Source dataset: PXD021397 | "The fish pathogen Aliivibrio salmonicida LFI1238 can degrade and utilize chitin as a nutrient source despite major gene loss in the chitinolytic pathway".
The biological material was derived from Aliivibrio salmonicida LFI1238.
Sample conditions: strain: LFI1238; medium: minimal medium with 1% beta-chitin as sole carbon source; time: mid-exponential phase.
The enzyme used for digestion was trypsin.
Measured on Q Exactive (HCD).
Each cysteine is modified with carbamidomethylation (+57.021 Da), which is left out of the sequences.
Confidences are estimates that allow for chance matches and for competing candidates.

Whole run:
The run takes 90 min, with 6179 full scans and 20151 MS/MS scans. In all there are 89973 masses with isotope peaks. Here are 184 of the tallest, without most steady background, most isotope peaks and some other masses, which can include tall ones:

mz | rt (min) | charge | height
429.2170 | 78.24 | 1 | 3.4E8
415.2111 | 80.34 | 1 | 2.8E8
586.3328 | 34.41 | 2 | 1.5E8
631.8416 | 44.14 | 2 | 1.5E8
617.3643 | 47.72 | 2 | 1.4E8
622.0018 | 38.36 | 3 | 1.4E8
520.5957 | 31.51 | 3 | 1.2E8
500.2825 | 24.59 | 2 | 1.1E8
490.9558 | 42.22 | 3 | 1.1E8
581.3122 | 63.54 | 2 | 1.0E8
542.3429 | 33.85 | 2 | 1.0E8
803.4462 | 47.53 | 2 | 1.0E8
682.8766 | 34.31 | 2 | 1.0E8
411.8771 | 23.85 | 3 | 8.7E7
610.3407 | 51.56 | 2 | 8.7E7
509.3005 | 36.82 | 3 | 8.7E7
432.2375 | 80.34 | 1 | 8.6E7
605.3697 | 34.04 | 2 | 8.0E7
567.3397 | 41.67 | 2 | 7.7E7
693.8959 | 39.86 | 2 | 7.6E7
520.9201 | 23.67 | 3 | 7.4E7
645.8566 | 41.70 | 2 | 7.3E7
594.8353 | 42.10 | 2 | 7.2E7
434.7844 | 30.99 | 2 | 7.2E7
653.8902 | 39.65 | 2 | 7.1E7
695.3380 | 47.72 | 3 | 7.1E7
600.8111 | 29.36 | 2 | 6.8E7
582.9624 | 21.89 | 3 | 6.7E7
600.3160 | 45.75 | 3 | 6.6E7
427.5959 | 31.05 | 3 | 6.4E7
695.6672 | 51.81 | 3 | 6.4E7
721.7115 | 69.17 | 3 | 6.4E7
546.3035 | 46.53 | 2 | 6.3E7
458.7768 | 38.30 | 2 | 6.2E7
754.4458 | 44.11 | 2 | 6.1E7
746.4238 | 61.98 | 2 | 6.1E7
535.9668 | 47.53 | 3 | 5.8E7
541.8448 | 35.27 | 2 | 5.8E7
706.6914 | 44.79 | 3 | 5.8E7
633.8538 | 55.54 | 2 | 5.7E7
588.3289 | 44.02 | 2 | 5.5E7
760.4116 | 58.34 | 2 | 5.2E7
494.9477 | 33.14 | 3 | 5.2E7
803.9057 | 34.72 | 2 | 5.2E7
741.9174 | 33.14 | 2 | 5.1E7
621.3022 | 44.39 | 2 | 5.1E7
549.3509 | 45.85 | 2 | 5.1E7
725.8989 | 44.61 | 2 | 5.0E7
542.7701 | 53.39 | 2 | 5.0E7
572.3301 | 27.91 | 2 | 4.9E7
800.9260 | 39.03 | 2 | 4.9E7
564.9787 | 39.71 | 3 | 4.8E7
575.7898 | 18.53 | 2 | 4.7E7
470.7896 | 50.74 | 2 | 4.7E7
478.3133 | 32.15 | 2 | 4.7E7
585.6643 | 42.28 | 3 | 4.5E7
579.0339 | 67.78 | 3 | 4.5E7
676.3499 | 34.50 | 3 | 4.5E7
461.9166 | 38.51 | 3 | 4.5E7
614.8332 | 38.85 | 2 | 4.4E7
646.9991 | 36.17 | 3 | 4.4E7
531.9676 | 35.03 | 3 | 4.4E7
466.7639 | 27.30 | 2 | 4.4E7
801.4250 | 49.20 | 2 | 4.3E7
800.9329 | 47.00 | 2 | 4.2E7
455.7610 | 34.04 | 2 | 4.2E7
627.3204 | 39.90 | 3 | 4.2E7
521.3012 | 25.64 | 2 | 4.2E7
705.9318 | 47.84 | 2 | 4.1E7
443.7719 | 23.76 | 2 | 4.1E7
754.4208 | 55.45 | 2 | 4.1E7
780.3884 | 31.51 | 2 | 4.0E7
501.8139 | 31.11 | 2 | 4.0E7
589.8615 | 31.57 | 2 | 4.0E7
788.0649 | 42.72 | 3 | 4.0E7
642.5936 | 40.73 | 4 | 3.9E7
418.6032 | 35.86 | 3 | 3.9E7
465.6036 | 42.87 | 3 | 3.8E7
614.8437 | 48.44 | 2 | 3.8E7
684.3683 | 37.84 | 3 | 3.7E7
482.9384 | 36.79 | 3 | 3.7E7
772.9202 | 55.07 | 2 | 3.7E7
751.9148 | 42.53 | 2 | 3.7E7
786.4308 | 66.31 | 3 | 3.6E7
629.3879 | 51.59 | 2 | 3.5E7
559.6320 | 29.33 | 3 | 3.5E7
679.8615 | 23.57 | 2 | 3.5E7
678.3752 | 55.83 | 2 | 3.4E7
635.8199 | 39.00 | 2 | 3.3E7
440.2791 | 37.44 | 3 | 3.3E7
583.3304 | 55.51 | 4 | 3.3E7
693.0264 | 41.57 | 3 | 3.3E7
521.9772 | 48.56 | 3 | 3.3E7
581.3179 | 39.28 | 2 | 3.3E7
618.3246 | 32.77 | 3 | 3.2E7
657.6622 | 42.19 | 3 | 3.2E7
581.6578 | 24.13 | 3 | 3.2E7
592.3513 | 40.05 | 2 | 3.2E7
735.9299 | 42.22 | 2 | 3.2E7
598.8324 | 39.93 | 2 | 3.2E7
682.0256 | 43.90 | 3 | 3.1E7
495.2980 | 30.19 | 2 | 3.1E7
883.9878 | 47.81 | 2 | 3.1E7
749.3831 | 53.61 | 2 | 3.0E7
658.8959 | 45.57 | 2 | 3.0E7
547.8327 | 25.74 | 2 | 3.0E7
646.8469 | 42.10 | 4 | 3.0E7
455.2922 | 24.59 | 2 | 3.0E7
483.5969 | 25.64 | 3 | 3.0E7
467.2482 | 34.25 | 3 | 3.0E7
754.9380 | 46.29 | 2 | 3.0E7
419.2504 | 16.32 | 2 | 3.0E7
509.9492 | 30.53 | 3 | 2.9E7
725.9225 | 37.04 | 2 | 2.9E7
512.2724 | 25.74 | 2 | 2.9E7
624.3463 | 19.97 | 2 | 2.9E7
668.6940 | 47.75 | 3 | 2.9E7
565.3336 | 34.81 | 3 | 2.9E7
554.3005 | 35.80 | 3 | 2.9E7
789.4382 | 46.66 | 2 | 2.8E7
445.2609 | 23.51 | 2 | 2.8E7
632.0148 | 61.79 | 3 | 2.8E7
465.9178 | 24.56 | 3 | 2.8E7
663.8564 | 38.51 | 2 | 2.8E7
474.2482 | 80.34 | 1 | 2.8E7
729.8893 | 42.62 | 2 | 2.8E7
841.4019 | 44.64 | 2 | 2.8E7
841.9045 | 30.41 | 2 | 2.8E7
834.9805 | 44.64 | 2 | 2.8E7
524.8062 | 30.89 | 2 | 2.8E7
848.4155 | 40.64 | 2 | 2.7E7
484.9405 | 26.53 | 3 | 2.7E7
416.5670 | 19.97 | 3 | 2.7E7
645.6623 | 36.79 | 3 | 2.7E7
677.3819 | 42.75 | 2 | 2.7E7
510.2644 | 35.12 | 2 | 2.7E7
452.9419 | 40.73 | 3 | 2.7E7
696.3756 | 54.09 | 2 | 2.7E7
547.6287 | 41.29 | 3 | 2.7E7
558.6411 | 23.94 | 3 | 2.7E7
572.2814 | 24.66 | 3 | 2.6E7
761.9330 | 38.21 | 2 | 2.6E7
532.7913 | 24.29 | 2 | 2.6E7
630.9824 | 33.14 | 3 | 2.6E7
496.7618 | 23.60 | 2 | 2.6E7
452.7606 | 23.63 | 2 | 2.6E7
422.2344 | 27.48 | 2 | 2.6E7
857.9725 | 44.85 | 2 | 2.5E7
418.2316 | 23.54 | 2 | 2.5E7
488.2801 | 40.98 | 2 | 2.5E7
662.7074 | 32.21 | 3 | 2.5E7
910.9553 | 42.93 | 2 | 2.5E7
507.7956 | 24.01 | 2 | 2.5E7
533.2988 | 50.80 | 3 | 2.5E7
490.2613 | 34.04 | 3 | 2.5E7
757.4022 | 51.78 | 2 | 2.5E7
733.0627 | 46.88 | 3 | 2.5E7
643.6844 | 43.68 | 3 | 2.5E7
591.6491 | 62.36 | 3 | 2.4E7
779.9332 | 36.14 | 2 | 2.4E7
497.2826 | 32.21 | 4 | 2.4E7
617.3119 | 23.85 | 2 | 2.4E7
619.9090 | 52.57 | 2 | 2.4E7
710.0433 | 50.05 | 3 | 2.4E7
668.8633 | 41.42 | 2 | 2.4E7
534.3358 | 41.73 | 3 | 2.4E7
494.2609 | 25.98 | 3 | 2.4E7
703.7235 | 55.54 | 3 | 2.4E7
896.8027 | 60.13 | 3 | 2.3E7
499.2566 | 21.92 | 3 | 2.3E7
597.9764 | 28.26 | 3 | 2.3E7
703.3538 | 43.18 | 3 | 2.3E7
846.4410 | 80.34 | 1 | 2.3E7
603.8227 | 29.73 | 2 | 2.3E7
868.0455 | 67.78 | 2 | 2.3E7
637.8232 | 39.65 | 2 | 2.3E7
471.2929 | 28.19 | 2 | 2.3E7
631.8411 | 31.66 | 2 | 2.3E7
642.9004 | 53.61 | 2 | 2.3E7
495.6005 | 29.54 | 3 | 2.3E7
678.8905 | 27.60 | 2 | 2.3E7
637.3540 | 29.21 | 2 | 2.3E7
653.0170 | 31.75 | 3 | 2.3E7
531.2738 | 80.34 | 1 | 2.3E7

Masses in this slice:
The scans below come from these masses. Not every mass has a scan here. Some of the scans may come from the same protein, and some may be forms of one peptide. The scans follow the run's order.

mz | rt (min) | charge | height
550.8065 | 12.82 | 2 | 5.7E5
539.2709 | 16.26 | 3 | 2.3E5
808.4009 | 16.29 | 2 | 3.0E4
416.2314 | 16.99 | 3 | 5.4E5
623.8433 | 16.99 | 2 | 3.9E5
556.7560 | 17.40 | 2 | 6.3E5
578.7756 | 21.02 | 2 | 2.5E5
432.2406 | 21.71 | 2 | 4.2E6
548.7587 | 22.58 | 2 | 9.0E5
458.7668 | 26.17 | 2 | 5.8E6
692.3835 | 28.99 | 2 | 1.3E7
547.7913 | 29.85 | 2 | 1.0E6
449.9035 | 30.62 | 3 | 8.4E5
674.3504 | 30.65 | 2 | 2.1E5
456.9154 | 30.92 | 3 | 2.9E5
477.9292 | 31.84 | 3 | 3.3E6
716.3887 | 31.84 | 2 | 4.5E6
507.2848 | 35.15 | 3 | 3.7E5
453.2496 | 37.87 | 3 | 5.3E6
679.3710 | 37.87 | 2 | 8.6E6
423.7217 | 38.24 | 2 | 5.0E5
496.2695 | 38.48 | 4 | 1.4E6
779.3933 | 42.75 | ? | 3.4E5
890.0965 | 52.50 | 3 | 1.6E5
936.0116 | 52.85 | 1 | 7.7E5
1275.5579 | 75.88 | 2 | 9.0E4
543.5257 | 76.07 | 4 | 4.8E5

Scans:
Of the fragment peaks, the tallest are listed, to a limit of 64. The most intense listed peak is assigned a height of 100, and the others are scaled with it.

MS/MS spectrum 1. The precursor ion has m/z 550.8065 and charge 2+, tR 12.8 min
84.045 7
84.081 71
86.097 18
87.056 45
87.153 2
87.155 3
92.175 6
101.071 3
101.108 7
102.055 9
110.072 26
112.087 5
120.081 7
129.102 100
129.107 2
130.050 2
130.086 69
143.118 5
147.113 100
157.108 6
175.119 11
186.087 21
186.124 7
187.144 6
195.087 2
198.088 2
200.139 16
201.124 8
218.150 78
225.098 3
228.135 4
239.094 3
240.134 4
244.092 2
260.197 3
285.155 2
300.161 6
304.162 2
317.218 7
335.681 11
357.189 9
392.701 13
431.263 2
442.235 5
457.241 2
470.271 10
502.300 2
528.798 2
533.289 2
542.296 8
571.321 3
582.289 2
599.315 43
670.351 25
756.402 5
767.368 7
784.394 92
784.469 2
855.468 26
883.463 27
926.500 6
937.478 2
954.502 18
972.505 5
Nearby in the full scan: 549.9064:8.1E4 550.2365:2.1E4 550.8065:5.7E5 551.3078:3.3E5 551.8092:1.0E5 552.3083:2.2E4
Peak labels: {"imm E-H2O": 84.05, "imm K-NH3": 84.08, "imm L/I": 86.10, "imm N": 87.06, "imm K": 101.11, "imm E": 102.06, "imm R-NH3": 112.09, "y1-H2O": 129.10, "y1-NH3": 130.09, "y1": 147.11, "int. AN": 186.09, "y2-H2O": 200.14, "y2-NH3": 201.12, "y2": 218.15, "int. ANV": 285.16, "b5^2": 300.16, "y3": 317.22, "b6^2": 335.68, "b3": 357.19, "b7^2": 392.70, "y4": 431.26, "b8^2": 442.24, "b4": 470.27, "y5": 502.30, "p-NH3^2": 542.30, "a5": 571.32, "b5-NH3": 582.29, "b5": 599.32, "b6": 670.35, "a7": 756.40, "b7-NH3": 767.37, "b7": 784.39, "a8": 855.47, "b8": 883.46, "y9-H2O": 926.50, "b9-NH3": 937.48, "b9": 954.50}
Suggested sequence: RAELEANVAK - 0.99
Protein: Large ribosomal subunit protein bL9 (rplI, B6EMP3)

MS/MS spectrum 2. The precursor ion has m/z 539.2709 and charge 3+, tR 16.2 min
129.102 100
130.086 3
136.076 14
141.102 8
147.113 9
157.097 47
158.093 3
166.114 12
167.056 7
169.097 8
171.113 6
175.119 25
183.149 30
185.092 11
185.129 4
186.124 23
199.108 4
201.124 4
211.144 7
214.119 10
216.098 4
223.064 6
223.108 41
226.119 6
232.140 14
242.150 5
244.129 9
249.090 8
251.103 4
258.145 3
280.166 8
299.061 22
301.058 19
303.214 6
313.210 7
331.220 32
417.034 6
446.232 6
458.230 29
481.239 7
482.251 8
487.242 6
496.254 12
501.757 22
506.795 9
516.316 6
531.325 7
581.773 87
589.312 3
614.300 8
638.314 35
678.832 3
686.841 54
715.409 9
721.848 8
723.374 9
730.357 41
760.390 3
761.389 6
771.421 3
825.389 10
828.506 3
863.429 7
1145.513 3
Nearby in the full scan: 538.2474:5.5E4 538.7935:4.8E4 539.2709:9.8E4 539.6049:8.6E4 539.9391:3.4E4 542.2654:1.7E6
Peak labels: {"a2": 129.10, "b2": 157.10, "y1-NH3": 158.09, "y2^2": 166.11, "int. IG": 171.11, "y1": 175.12, "int. PI-CO": 183.15, "int. SP": 185.09, "int. SI": 201.12, "int. PI": 211.14, "b3-H2O": 226.12, "b3": 244.13, "int. SIG": 258.15, "y2-H2O": 313.21, "y2": 331.22, "y12^3": 458.23, "y13^3": 487.24, "y9^2": 501.76, "y10^2": 581.77, "b6": 614.30, "y11^2": 638.31, "y12^2": 686.84, "y13-NH3^2": 721.85, "y13^2": 730.36, "y10-NH3": 1145.51}
Suggested sequence: GVSPICGNSIGQDRR - 0.99
Protein: Oligoribonuclease (orn, B6EMR3)

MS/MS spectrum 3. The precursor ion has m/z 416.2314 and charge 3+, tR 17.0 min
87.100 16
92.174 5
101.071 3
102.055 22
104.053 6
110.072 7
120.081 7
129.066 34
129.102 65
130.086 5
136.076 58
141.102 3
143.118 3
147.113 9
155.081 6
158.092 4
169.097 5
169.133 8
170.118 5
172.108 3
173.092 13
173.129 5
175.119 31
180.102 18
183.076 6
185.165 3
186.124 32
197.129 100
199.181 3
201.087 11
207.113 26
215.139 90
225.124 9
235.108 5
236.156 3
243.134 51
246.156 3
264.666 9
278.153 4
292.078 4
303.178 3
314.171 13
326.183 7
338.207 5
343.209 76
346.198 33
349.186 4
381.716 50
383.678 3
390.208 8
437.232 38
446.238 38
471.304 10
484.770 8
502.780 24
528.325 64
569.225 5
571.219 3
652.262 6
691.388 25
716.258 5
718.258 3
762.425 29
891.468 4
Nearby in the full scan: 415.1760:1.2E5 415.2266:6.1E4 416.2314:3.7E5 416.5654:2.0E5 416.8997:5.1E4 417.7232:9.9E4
Peak labels: {"a1": 102.06, "imm Y": 136.08, "int. PA-CO": 141.10, "y1-NH3": 158.09, "int. PA": 169.10, "y3^2": 172.11, "int. EA-CO": 173.09, "y1": 175.12, "int. EA-H2O": 183.08, "int. GK": 186.12, "int. EA": 201.09, "int. AY-CO": 207.11, "a2": 215.14, "b2-H2O": 225.12, "int. AY": 235.11, "y4^2": 236.16, "b2": 243.13, "y2": 246.16, "y5^2": 264.67, "int. LEA": 314.17, "y3-NH3": 326.18, "b3-H2O": 338.21, "y3": 343.21, "y6^2": 346.20, "int. YGK": 349.19, "y7^2": 381.72, "y8-H2O^2": 437.23, "y8^2": 446.24, "y4": 471.30, "y9^2": 502.78, "y5": 528.33, "y6": 691.39, "y7": 762.43, "y8": 891.47}
Suggested sequence: EILEAYGKPAR - 0.99
Protein: Lipopolysaccharide export system protein LptA (lptA, B6EMA4)

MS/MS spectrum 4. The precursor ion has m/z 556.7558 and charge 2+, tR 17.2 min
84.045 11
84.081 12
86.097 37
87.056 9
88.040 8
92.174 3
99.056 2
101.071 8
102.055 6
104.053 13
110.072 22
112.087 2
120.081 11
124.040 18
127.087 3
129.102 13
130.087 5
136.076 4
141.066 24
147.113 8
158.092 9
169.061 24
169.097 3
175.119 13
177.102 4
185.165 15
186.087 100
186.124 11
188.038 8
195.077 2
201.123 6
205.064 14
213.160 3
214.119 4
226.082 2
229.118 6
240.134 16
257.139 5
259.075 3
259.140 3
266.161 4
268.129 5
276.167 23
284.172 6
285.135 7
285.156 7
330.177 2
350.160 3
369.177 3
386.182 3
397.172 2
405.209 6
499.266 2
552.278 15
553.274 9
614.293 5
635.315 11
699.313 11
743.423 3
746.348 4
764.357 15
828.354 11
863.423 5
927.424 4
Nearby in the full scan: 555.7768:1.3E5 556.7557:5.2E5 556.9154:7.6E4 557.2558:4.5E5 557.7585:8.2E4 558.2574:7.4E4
Peak labels: {"imm E-H2O": 84.05, "imm N": 87.06, "imm E": 102.06, "imm M": 104.05, "imm R-NH3": 112.09, "imm F": 120.08, "a2": 158.09, "b2-NH3": 169.06, "y1": 175.12, "b2": 186.09, "int. NV-CO": 186.12, "int. VE-CO": 201.12, "int. NV": 214.12, "int. VE": 229.12, "y2-NH3": 259.14, "b3-NH3": 268.13, "y2": 276.17, "b3": 285.16, "y5^2": 350.16, "b4-NH3": 397.17, "y3": 405.21, "y4": 552.28, "y5-CH4SO": 635.32, "y5": 699.31, "y6-CH4SO": 764.36, "y6": 828.35, "y7-CH4SO": 863.42, "y7": 927.42}
Suggested sequence: ANVEM[+15.9949]FETR - 0.99
Protein: Large ribosomal subunit protein bL9 (rplI, B6EMP3)

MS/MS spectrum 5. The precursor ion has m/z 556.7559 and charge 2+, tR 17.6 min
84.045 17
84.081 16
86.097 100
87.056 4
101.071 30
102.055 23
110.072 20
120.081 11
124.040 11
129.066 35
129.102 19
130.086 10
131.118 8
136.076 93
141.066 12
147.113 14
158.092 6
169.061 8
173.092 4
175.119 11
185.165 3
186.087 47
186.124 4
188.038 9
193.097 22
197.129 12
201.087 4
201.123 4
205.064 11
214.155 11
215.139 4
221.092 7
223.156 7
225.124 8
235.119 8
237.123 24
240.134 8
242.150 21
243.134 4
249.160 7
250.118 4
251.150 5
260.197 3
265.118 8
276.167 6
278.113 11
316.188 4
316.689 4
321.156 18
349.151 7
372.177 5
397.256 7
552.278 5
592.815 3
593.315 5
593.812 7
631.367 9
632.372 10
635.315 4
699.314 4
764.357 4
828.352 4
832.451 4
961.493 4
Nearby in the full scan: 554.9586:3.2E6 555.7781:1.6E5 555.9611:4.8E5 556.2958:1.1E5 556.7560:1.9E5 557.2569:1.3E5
Same precursor as scan 4 and at about the same time. Recurring here: scan 4's b2, y1, y2, y4, y5 and y6.
Peak labels: {"imm E-H2O": 84.05, "imm N": 87.06, "imm E": 102.06, "imm F": 120.08, "a2": 158.09, "b2-NH3": 169.06, "y1": 175.12, "b2": 186.09, "y2": 276.17, "y4": 552.28, "y5-CH4SO": 635.32, "y5": 699.31, "y6-CH4SO": 764.36, "y6": 828.35}
Suggested sequence: ANVEM[+15.9949]FETR - 0.90
Protein: Large ribosomal subunit protein bL9 (rplI, B6EMP3)

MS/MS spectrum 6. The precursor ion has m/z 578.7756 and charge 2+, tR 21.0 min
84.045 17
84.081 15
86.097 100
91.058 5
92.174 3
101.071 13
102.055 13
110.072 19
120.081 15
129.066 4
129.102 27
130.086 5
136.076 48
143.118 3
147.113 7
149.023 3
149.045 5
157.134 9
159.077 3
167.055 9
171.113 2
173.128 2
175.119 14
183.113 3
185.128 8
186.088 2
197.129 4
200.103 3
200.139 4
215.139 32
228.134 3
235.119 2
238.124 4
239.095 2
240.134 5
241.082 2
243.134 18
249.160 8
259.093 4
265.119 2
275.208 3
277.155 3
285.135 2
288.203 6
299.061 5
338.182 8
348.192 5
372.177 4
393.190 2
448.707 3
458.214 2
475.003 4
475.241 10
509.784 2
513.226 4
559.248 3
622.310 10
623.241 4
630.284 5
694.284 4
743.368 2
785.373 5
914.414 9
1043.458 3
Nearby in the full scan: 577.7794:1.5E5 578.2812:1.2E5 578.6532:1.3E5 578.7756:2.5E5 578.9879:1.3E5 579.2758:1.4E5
Peak labels: {"imm E-H2O": 84.05, "imm L/I": 86.10, "imm E": 102.06, "imm H": 110.07, "imm F": 120.08, "imm Y": 136.08, "y1": 175.12, "a2": 215.14, "int. EE-H2O": 241.08, "b2": 243.13, "int. EE": 259.09, "int. FH": 285.14, "y2": 338.18, "b3": 372.18, "y5^2": 393.19, "y6-H2O^2": 448.71, "y3-NH3": 458.21, "y3": 475.24, "y7-H2O^2": 513.23, "y4": 622.31, "y5": 785.37, "y6": 914.41, "y7": 1043.46}
Suggested sequence: LEEYFHYR - 0.99
Protein: Oligoribonuclease (orn, B6EMR3)

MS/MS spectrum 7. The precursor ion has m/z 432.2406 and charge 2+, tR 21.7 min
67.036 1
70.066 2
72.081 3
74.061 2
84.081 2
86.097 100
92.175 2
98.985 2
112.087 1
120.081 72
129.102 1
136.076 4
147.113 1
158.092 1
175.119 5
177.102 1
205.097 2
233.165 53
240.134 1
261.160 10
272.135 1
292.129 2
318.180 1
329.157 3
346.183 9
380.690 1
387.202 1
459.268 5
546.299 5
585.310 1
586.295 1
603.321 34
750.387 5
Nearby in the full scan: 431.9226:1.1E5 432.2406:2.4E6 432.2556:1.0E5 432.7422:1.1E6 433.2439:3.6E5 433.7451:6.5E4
Peak labels: {"imm L/I": 86.10, "imm R-NH3": 112.09, "imm F": 120.08, "y1-NH3": 158.09, "y1": 175.12, "int. FG-CO": 177.10, "int. FG": 205.10, "a2": 233.17, "b2": 261.16, "y2-NH3": 272.14, "int. FGS": 292.13, "b3": 318.18, "y3-NH3": 329.16, "y3": 346.18, "b4-H2O": 387.20, "y4": 459.27, "y5": 546.30, "y6-H2O": 585.31, "y6-NH3": 586.30, "y6": 603.32, "y7": 750.39}
Suggested sequence: LFGSIGNR - 0.99
Protein: Large ribosomal subunit protein bL9 (rplI, B6EMP3)

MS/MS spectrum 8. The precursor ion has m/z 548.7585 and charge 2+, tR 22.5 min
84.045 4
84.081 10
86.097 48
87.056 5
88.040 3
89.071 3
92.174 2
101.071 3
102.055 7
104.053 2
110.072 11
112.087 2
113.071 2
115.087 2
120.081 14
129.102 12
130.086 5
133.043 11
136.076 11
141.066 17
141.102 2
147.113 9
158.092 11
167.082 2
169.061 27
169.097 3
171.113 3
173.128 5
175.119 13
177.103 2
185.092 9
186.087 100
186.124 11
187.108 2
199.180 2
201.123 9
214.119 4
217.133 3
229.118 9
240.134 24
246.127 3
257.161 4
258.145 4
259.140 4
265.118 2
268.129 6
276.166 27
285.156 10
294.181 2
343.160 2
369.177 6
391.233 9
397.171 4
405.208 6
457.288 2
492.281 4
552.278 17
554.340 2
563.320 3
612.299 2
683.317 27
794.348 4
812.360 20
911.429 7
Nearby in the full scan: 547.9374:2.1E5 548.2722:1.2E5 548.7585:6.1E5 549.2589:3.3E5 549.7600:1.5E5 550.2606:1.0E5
Compared with scan 4, this peptide measures about 15.99 Da lighter. The peaks in common include that scan's b2, b3, y1, y2, y3 and y4. Shifted by that mass: scan 4's y5 to 683.32, y6 to 812.36, y7 to 911.43.
Peak labels: {"imm E-H2O": 84.05, "imm N": 87.06, "imm E": 102.06, "imm M": 104.05, "imm R-NH3": 112.09, "imm F": 120.08, "a2": 158.09, "b2-NH3": 169.06, "y1": 175.12, "b2": 186.09, "int. NV-CO": 186.12, "int. VE-CO": 201.12, "int. NV": 214.12, "int. VE": 229.12, "a3": 257.16, "y2-NH3": 259.14, "b3-NH3": 268.13, "y2": 276.17, "b3": 285.16, "int. NVE": 343.16, "b4-NH3": 397.17, "y3": 405.21, "y4": 552.28, "y5": 683.32, "y6-H2O": 794.35, "y6": 812.36, "y7": 911.43}
Suggested sequence: ANVEMFETR - 0.99
Protein: Large ribosomal subunit protein bL9 (rplI, B6EMP3)

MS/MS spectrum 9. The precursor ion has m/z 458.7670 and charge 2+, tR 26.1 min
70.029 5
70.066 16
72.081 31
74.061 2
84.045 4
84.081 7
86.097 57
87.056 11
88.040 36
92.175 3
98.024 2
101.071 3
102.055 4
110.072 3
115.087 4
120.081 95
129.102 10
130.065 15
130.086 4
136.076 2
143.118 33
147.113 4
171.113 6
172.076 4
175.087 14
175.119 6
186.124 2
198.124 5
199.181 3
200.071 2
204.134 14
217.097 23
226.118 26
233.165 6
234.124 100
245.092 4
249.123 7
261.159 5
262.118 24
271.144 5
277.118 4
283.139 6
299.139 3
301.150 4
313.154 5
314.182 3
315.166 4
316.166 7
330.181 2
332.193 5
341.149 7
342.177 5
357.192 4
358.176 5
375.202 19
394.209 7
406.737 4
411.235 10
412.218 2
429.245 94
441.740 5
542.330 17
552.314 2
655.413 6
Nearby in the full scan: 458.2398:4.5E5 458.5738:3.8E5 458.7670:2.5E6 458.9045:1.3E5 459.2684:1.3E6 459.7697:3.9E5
Peak labels: {"imm P": 70.07, "imm Q-NH3": 84.05, "imm K-NH3": 84.08, "imm L/I": 86.10, "a1": 87.06, "imm Q": 101.07, "imm F": 120.08, "y1-H2O": 129.10, "y1-NH3": 130.09, "y1": 147.11, "y2-H2O": 186.12, "int. PQ-CO": 198.12, "y2": 204.13, "int. PQ": 226.12, "int. FL-CO": 233.17, "a2": 234.12, "b2-NH3": 245.09, "int. FL": 261.16, "b2": 262.12, "int. PQG": 283.14, "y3-H2O": 314.18, "y3-NH3": 315.17, "y3": 332.19, "b3-H2O": 357.19, "b3-NH3": 358.18, "b3": 375.20, "y4-H2O": 411.24, "y4-NH3": 412.22, "y4": 429.25, "y5": 542.33, "y6": 655.41}
Suggested sequence: NFLIPQGK - 0.99
Protein: Large ribosomal subunit protein bL9 (rplI, B6EMP3)

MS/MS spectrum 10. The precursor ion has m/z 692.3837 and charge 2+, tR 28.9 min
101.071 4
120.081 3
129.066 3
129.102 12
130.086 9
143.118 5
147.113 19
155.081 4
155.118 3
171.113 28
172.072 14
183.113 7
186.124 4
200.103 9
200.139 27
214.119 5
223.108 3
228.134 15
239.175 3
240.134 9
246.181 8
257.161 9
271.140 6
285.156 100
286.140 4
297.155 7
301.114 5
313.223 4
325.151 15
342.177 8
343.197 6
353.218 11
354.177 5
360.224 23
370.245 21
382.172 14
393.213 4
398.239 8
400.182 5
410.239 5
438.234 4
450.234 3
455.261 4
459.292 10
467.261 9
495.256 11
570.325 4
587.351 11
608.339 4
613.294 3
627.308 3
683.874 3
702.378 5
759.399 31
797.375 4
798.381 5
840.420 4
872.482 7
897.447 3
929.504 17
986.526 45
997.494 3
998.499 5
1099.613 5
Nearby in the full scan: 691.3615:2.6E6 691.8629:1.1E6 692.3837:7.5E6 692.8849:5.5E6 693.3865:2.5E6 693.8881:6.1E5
Peak labels: {"imm Q": 101.07, "y1-H2O": 129.10, "y1-NH3": 130.09, "a2": 143.12, "y1": 147.11, "b2": 171.11, "int. GN": 172.07, "int. VN-CO": 186.12, "int. NL-CO": 200.14, "int. VN": 214.12, "int. NL": 228.13, "y2": 246.18, "a3": 257.16, "b3": 285.16, "int. LGD": 286.14, "int. GDQ": 301.11, "int. QVN": 342.18, "y3-NH3": 343.20, "y3": 360.22, "a4": 370.25, "b4": 398.24, "int. GDQV": 400.18, "b5-NH3": 438.23, "b5": 455.26, "y4": 459.29, "b6-NH3": 495.26, "y5-NH3": 570.33, "y5": 587.35, "b7-NH3": 608.34, "p-NH3^2": 683.87, "y6": 702.38, "y7": 759.40, "y8": 872.48, "y9": 929.50, "y10": 986.53, "y11": 1099.61}
Suggested sequence: IGNLGGLGDQVNVK - 0.99
Protein: Large ribosomal subunit protein bL9 (rplI, B6EMP3)
Probable co-eluting peptide: GAAALTVSETTFGR, 2+, precursor 690.86. Ions: b2 129.07, b3 200.10, b4 271.14, y7 797.38, y9 997.49

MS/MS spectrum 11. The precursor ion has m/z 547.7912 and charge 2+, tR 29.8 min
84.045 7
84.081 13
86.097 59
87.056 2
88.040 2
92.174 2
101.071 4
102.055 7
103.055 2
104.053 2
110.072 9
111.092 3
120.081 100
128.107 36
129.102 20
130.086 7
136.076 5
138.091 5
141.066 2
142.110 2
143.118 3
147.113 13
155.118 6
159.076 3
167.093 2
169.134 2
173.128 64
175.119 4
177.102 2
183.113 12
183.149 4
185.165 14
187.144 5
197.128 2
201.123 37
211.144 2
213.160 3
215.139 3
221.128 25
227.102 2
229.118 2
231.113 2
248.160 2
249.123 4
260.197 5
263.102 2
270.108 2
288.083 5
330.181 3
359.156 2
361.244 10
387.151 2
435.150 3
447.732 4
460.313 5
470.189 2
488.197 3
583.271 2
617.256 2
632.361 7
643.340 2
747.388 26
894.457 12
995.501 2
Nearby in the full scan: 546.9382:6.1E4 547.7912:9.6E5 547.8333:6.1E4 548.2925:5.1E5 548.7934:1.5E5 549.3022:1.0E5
Peak labels: {"imm K-NH3": 84.08, "imm L/I": 86.10, "imm D": 88.04, "imm F": 120.08, "y1-H2O": 129.10, "y1-NH3": 130.09, "y1": 147.11, "a2": 173.13, "b2-H2O": 183.11, "int. TL-CO": 187.14, "int. TL-H2O": 197.13, "b2": 201.12, "int. TL": 215.14, "int. TF-CO": 221.13, "int. TF-H2O": 231.11, "int. TF": 249.12, "y2": 260.20, "int. FN[+0.9840]": 263.10, "int. N[+0.9840]GD": 288.08, "b3-H2O": 330.18, "y3": 361.24, "int. N[+0.9840]GDV": 387.15, "int. FN[+0.9840]GD": 435.15, "y8^2": 447.73, "y4": 460.31, "b6-H2O": 617.26, "y6": 632.36, "y7": 747.39, "y8": 894.46, "y9": 995.50}
Suggested sequence: VTFN[+0.9840]GDVTLK - 0.99
Protein: Lipopolysaccharide export system protein LptA (lptA, B6EMA4)

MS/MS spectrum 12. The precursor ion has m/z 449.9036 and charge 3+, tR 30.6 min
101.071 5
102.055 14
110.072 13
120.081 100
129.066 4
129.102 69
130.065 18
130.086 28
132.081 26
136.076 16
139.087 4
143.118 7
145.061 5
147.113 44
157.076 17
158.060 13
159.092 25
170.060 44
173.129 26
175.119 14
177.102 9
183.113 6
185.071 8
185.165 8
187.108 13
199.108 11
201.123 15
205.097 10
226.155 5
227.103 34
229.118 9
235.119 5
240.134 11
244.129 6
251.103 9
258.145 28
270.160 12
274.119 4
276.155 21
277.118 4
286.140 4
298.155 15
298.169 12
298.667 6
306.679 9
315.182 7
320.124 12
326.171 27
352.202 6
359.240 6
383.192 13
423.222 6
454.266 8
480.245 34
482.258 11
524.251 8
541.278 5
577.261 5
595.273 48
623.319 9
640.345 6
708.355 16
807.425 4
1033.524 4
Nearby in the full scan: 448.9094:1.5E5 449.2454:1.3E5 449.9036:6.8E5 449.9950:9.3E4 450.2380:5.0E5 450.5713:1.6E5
Peak labels: {"imm E": 102.06, "imm F": 120.08, "y1-H2O": 129.10, "y1-NH3": 130.09, "y1": 147.11, "imm W": 159.09, "int. GF-CO": 177.10, "int. PE-CO": 199.11, "int. EV-CO": 201.12, "int. GF": 205.10, "int. KP": 226.16, "int. PE": 227.10, "int. EV": 229.12, "y2-H2O": 258.15, "y2": 276.16, "int. FE": 277.12, "int. LDG": 286.14, "b2-NH3": 298.16, "b2": 315.18, "int. DGF": 320.12, "int. PEV": 326.17, "y3": 423.22, "int. KPEV": 454.27, "y4": 480.25, "b4-NH3": 524.25, "b4": 541.28, "y5-H2O": 577.26, "y5": 595.27, "b5-NH3": 623.32, "b5": 640.35, "y6": 708.36, "y7": 807.43, "y9": 1033.52}
Suggested sequence: WKPEVLDGFEK - 0.99
Protein: Oligoribonuclease (orn, B6EMR3)

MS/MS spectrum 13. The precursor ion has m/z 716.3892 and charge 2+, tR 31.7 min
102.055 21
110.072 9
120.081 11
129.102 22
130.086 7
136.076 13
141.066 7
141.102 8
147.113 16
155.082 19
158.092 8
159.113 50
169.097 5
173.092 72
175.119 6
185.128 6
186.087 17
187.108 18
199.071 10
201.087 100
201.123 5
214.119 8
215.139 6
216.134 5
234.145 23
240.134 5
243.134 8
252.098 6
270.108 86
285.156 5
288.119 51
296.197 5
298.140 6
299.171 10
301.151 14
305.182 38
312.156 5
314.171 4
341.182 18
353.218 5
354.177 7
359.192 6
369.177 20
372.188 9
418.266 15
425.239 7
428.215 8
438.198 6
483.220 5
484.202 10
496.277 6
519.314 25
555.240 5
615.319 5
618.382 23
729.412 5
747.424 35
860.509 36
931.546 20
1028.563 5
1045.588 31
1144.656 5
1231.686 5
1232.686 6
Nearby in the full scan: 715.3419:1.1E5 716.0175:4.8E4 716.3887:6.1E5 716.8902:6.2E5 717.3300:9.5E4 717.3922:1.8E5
Peak labels: {"imm E": 102.06, "y1-H2O": 129.10, "y1-NH3": 130.09, "y1": 147.11, "int. NA-CO": 158.09, "int. SV-CO": 159.11, "int. SV-H2O": 169.10, "a2": 173.09, "int. AL": 185.13, "int. NA": 186.09, "int. SV": 187.11, "b2": 201.09, "int. VT": 201.12, "int. VN": 214.12, "int. TI": 215.14, "y2-H2O": 216.13, "y2": 234.15, "int. LE": 243.13, "b3-H2O": 270.11, "int. VNA": 285.16, "b3": 288.12, "int. NAL": 299.17, "int. SVN": 301.15, "y3": 305.18, "int. ALE": 314.17, "b4-H2O": 369.18, "int. SVNA": 372.19, "y4": 418.27, "int. NALE": 428.22, "b5-H2O": 483.22, "b5-NH3": 484.20, "y5": 519.31, "b6-NH3": 555.24, "y6": 618.38, "y7-H2O": 729.41, "y7": 747.42, "y8": 860.51, "y9": 931.55, "y10-NH3": 1028.56, "y10": 1045.59, "y11": 1144.66, "y12": 1231.69, "y12 iso1": 1232.69}
Suggested sequence: AESVNALEVTIASK - 0.99
Protein: Large ribosomal subunit protein bL9 (rplI, B6EMP3)

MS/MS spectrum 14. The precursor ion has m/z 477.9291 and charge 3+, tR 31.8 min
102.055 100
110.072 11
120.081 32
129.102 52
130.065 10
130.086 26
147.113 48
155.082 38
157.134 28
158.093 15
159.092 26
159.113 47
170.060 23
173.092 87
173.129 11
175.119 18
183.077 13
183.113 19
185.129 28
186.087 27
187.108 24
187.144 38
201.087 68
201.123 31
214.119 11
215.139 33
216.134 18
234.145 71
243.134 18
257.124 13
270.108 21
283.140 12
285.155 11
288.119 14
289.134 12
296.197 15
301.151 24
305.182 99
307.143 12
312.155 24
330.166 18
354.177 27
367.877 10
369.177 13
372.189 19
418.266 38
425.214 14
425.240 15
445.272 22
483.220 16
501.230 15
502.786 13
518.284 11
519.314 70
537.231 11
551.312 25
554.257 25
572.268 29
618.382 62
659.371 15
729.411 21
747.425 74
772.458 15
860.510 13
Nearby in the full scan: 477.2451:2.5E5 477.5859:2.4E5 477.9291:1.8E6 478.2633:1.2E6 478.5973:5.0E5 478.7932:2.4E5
The same neutral mass as scan 13, in a different charge state and at about the same time. The peaks in common include that scan's y1, y2, y3, y4, y5, y6, y7 and y8.
Peak labels: {"imm E": 102.06, "y1-H2O": 129.10, "y1-NH3": 130.09, "y1": 147.11, "int. AL-CO": 157.13, "int. NA-CO": 158.09, "int. SV-CO": 159.11, "a2": 173.09, "b2-H2O": 183.08, "int. AL": 185.13, "int. NA": 186.09, "int. SV": 187.11, "int. TI-CO": 187.14, "b2": 201.09, "y4-NH3^2": 201.12, "int. VN": 214.12, "int. TI": 215.14, "y2-H2O": 216.13, "y2": 234.15, "int. LE": 243.13, "b3-H2O": 270.11, "int. SVN-H2O": 283.14, "int. VNA": 285.16, "b3": 288.12, "int. SVN": 301.15, "y3": 305.18, "int. EVT-H2O": 312.16, "int. EVT": 330.17, "b4-H2O": 369.18, "int. SVNA": 372.19, "y4": 418.27, "b5-H2O": 483.22, "b5": 501.23, "y5": 519.31, "b6-H2O": 554.26, "b6": 572.27, "y6": 618.38, "y7-H2O": 729.41, "y7": 747.43, "y8": 860.51}
Suggested sequence: AESVNALEVTIASK - 0.99
Protein: Large ribosomal subunit protein bL9 (rplI, B6EMP3)

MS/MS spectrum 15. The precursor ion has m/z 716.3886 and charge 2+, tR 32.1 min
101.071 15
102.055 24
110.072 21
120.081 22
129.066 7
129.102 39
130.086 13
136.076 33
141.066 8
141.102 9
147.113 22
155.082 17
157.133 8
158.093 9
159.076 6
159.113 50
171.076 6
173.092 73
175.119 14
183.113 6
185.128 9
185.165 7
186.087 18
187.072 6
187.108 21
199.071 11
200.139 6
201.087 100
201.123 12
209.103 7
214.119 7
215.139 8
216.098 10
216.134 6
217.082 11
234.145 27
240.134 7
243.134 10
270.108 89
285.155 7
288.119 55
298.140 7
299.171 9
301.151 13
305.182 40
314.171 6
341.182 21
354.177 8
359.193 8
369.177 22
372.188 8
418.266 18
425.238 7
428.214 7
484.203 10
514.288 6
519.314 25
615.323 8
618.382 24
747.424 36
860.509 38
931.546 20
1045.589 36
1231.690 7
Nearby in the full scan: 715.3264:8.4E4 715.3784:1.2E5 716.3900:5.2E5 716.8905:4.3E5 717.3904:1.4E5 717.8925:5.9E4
Same precursor as scan 13 and at about the same time. Recurring here: that scan's y4, y5, y6, y7, y8, y9, y10 and y12.
Peak labels: {"imm E": 102.06, "y1-H2O": 129.10, "y1-NH3": 130.09, "int. AS-H2O": 141.07, "y1": 147.11, "int. AL-CO": 157.13, "int. NA-CO": 158.09, "int. AS": 159.08, "int. SV-CO": 159.11, "a2": 173.09, "int. VT-H2O": 183.11, "int. AL": 185.13, "int. NA": 186.09, "int. SV": 187.11, "int. ES-H2O": 199.07, "b2": 201.09, "int. VT": 201.12, "int. VN": 214.12, "int. TI": 215.14, "y2-H2O": 216.13, "int. ES": 217.08, "y2": 234.15, "int. LE": 243.13, "b3-H2O": 270.11, "int. VNA": 285.16, "b3": 288.12, "int. NAL": 299.17, "int. SVN": 301.15, "y3": 305.18, "int. ALE": 314.17, "b4-H2O": 369.18, "int. SVNA": 372.19, "y4": 418.27, "int. NALE": 428.21, "b5-NH3": 484.20, "y10-H2O^2": 514.29, "y5": 519.31, "y6": 618.38, "y7": 747.42, "y8": 860.51, "y9": 931.55, "y10": 1045.59, "y12": 1231.69}
Suggested sequence: AESVNALEVTIASK - 0.99
Protein: Large ribosomal subunit protein bL9 (rplI, B6EMP3)

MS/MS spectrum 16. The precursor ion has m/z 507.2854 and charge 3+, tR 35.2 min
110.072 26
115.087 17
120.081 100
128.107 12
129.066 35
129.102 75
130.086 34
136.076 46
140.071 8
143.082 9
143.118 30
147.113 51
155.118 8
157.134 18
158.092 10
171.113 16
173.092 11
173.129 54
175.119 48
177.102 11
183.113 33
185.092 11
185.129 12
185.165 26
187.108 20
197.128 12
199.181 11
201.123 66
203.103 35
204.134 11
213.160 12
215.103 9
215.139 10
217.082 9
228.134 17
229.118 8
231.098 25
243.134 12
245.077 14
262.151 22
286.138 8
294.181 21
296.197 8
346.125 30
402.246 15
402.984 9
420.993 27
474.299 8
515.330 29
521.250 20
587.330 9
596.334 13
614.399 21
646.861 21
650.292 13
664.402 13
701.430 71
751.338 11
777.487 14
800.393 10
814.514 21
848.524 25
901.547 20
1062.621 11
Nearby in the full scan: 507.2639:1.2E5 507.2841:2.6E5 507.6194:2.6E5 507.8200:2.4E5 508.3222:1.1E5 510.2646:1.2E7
Peak labels: {"imm F": 120.08, "b2": 129.07, "y1-H2O": 129.10, "y1-NH3": 130.09, "y1": 147.11, "y3^2": 204.13, "b3": 228.13, "int. DVA": 286.14, "y2": 294.18, "int. TED": 346.13, "y8^2": 474.30, "y10-H2O^2": 587.33, "y10^2": 596.33, "y11^2": 646.86, "y5": 664.40, "y6": 777.49, "y7": 848.52, "y9": 1062.62}
Suggested sequence: GAVTEDVALKEIFK - 0.99
Protein: Ribonuclease T (rnt, B6ENQ3)
Probable co-eluting peptide: LSISVLVQR, 2+, precursor 507.82. Ions: y1 175.12, b2 201.12, y3 402.25, y4 515.33, y5 614.40, y6 701.43, y7 814.51, y8 901.55

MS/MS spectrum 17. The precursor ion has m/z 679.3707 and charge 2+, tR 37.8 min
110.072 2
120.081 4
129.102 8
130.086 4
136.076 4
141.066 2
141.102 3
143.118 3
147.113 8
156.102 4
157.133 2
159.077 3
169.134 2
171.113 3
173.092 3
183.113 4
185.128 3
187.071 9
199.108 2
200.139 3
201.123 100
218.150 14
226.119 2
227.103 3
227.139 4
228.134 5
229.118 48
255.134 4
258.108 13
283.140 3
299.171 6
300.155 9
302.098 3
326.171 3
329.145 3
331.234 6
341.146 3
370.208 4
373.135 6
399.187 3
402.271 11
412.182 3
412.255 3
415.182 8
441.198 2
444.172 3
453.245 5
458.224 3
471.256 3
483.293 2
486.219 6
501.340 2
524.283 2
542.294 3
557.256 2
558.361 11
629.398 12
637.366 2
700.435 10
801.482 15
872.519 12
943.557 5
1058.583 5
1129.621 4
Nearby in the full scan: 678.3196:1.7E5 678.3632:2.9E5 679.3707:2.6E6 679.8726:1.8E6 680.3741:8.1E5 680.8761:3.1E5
Peak labels: {"y1-H2O": 129.10, "y1-NH3": 130.09, "int. VA-CO": 143.12, "y1": 147.11, "int. IA-CO": 157.13, "int. AD-CO": 159.08, "int. VA": 171.11, "int. AT": 173.09, "int. IA": 185.13, "int. AD": 187.07, "y2-H2O": 200.14, "a2": 201.12, "y2": 218.15, "int. AGV": 228.13, "b2": 229.12, "int. ADA": 258.11, "int. AAGV": 299.17, "b3": 300.16, "int. ADAA": 329.15, "y3": 331.23, "y4": 402.27, "b4": 415.18, "a5": 458.22, "b5": 486.22, "y5": 501.34, "b6": 557.26, "y6": 558.36, "y7": 629.40, "y8": 700.44, "y9": 801.48, "y10": 872.52, "y11": 943.56, "y12": 1058.58, "y13": 1129.62}
Suggested sequence: DIADAATAAGVAIAK - 0.99
Protein: Large ribosomal subunit protein bL9 (rplI, B6EMP3)

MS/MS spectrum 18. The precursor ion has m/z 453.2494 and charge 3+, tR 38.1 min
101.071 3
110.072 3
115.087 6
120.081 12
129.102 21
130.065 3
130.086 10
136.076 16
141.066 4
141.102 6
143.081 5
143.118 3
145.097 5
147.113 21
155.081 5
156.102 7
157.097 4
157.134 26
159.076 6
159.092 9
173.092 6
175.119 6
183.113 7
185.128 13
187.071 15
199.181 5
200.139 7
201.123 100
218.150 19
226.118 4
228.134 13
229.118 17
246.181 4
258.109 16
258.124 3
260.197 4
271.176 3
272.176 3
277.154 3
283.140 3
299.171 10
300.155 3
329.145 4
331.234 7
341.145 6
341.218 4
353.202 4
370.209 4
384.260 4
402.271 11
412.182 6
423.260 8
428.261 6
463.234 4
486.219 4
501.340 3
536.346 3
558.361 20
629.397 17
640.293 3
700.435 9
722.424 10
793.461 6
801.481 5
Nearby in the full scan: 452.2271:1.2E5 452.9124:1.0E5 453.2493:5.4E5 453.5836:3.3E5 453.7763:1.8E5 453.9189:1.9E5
The same neutral mass as scan 17, at another charge and at about the same time. The peaks in common include that scan's y2, y3, y4, y5, y6, y7, y8 and y9.
Peak labels: {"int. AA-CO": 115.09, "y1-H2O": 129.10, "y1-NH3": 130.09, "int. AA": 143.08, "int. AT-CO": 145.10, "y1": 147.11, "int. AT-H2O": 155.08, "int. GV": 157.10, "int. IA-CO": 157.13, "int. AD-CO": 159.08, "int. AT": 173.09, "int. IA": 185.13, "int. AD": 187.07, "y2-H2O": 200.14, "a2": 201.12, "y2": 218.15, "int. AGV": 228.13, "b2": 229.12, "int. ADA": 258.11, "int. AAGV": 299.17, "b3": 300.16, "int. ADAA": 329.15, "y3": 331.23, "int. GVAI": 341.22, "y4-H2O": 384.26, "y4": 402.27, "b5": 486.22, "y5": 501.34, "y6": 558.36, "y7": 629.40, "b7-H2O": 640.29, "y8": 700.44, "y9": 801.48}
Suggested sequence: DIADAATAAGVAIAK - 0.99
Protein: Large ribosomal subunit protein bL9 (rplI, B6EMP3)

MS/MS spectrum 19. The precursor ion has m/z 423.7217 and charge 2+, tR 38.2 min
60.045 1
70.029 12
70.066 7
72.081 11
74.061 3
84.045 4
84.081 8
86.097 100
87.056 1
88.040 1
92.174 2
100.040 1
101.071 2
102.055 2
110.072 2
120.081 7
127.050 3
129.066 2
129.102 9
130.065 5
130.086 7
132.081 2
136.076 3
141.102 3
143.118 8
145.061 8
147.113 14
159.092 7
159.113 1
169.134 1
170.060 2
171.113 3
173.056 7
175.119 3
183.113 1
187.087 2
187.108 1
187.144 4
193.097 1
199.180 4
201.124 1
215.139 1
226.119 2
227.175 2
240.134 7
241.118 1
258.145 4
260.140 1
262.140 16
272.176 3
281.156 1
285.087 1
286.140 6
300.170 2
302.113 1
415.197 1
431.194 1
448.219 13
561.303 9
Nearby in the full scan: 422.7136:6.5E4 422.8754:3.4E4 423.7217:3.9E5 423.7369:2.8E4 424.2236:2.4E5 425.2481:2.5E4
Peak labels: none
Suggested sequence: no peptide assigned

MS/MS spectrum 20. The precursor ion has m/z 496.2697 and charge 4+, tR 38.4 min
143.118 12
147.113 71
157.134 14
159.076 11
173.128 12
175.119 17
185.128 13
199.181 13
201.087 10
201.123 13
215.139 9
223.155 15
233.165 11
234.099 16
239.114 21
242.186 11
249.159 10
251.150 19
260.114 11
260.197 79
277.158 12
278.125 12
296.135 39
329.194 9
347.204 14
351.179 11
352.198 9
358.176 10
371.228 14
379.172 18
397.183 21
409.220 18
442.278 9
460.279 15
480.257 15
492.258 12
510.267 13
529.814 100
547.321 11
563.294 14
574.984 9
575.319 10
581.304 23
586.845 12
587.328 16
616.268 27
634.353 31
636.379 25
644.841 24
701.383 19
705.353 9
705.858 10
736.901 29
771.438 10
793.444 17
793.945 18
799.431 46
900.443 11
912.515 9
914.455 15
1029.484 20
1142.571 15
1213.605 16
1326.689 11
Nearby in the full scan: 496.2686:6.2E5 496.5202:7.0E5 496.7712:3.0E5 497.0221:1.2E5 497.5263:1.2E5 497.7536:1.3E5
Peak labels: {"y1": 147.11, "int. LA-CO": 157.13, "b2": 159.08, "int. SI-CO": 173.13, "int. LA": 185.13, "int. AE": 201.09, "int. SI": 201.12, "int. HL-CO": 223.16, "int. TH": 239.11, "y2-H2O": 242.19, "int. HL": 251.15, "y2": 260.20, "int. GTH-H2O": 278.13, "int. GTH": 296.14, "int. THL": 352.20, "y3-H2O": 371.23, "b4-H2O": 379.17, "b4": 397.18, "int. GTHL": 409.22, "y4": 460.28, "b5-H2O": 492.26, "b5": 510.27, "y9^2": 529.81, "b6-H2O": 563.29, "y15^3": 574.98, "y15^3 iso1": 575.32, "b6": 581.30, "y10^2": 587.33, "y11^2": 644.84, "y12^2": 701.38, "b13^2": 705.35, "b13^2 iso1": 705.86, "y13^2": 736.90, "y14^2": 793.44, "y14^2 iso1": 793.95}
Suggested sequence: TGTHLALDDIRESIAELK - 0.99
Protein: Oligoribonuclease (orn, B6EMR3)

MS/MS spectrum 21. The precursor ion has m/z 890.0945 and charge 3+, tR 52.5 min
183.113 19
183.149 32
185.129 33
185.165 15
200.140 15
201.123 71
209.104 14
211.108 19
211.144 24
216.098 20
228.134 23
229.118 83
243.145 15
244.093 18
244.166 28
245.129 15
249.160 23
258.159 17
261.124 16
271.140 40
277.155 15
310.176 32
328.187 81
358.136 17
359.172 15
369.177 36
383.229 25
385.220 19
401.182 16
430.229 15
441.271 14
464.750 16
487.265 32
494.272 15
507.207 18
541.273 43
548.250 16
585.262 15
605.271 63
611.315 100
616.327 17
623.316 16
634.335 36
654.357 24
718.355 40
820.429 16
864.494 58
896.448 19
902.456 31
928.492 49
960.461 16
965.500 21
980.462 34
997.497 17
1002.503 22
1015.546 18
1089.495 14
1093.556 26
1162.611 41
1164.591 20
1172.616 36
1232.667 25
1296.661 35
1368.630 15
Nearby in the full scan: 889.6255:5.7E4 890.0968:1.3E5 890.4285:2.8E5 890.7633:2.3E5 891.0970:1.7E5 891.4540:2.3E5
Peak labels: {"b2": 185.13, "y3": 385.22, "y5": 611.32, "y8": 896.45, "y9-NH3": 980.46, "y9": 997.50}
Suggested sequence: AINDQNLIWVDLEM[+15.9949]TGLDPETHK - 0.55
Protein: Oligoribonuclease (orn, B6EMR3), if the peptide is right

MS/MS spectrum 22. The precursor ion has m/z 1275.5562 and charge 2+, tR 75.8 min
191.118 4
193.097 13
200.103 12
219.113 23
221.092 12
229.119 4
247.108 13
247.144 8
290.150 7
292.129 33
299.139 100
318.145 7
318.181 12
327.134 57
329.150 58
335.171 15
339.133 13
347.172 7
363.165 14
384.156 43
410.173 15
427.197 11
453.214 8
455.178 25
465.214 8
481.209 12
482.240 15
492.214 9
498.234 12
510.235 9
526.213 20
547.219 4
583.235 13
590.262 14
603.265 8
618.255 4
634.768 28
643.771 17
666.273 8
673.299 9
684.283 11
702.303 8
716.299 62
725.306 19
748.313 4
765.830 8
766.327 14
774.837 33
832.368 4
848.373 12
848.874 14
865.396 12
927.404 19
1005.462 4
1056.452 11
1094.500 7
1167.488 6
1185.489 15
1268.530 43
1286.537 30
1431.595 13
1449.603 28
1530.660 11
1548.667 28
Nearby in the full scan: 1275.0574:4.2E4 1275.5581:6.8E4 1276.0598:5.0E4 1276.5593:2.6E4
Peak labels: none
Suggested sequence: not identified

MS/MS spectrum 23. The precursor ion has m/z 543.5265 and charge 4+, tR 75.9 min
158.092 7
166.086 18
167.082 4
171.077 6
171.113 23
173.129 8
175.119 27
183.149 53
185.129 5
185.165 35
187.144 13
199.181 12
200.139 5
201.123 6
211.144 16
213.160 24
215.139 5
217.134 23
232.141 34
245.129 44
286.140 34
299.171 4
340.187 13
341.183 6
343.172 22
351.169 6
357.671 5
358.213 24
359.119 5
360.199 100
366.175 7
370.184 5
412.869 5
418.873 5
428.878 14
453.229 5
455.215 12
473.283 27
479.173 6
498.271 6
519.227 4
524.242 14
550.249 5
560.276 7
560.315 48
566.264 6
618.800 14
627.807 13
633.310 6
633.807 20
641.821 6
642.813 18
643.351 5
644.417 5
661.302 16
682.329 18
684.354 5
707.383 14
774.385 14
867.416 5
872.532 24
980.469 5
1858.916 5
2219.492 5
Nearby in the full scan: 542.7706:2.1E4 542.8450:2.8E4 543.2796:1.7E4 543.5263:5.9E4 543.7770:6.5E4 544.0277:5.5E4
Peak labels: none
Suggested sequence: none found

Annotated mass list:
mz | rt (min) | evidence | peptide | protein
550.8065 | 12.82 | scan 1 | RAELEANVAK | rplI
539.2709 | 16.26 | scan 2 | GVSPICGNSIGQDRR | orn
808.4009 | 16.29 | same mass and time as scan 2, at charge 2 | GVSPICGNSIGQDRR | orn
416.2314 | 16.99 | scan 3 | EILEAYGKPAR | lptA
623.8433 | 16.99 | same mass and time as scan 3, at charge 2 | EILEAYGKPAR | lptA
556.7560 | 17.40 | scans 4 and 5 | ANVEM[+15.9949]FETR | rplI
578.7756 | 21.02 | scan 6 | LEEYFHYR | orn
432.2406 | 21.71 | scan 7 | LFGSIGNR | rplI
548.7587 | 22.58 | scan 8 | ANVEMFETR | rplI
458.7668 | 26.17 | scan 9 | NFLIPQGK | rplI
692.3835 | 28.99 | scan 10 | IGNLGGLGDQVNVK | rplI
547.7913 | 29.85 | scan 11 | VTFN[+0.9840]GDVTLK | lptA
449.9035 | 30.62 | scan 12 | WKPEVLDGFEK | orn
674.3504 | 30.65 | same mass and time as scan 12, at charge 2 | WKPEVLDGFEK | orn
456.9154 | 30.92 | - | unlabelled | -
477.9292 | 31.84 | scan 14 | AESVNALEVTIASK | rplI
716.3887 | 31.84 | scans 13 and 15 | AESVNALEVTIASK | rplI
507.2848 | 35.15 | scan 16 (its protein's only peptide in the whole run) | GAVTEDVALKEIFK | rnt (rests on one peptide)
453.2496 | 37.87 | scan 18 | DIADAATAAGVAIAK | rplI
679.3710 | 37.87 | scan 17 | DIADAATAAGVAIAK | rplI
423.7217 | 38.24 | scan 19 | unlabelled | -
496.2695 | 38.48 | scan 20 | TGTHLALDDIRESIAELK | orn
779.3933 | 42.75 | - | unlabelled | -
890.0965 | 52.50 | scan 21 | AINDQNLIWVDLEM[+15.9949]TGLDPETHK (uncertain) | orn, if the peptide is right
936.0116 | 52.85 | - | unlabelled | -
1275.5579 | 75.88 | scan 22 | unlabelled | -
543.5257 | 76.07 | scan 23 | unlabelled | -

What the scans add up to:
- Scans 1, 4, 5, 7, 8, 9, 10, 13, 14, 15, 17 and 18: 7 peptides of Large ribosomal subunit protein bL9 (rplI, B6EMP3). These scans cover residues 9-22, 28-35, 42-60, 69-82 and 89-111 of its 149 residues.
- Scans 2, 6, 12 and 20: 4 peptides of Oligoribonuclease (orn, B6EMR3). These scans cover residues 100-114, 123-130 and 144-172 of its 181 residues. Scan 21 may belong here too.
- Scans 3 and 11: 2 peptides of Lipopolysaccharide export system protein LptA (lptA, B6EMA4). These scans cover residues 45-54 and 77-87 of its 166 residues.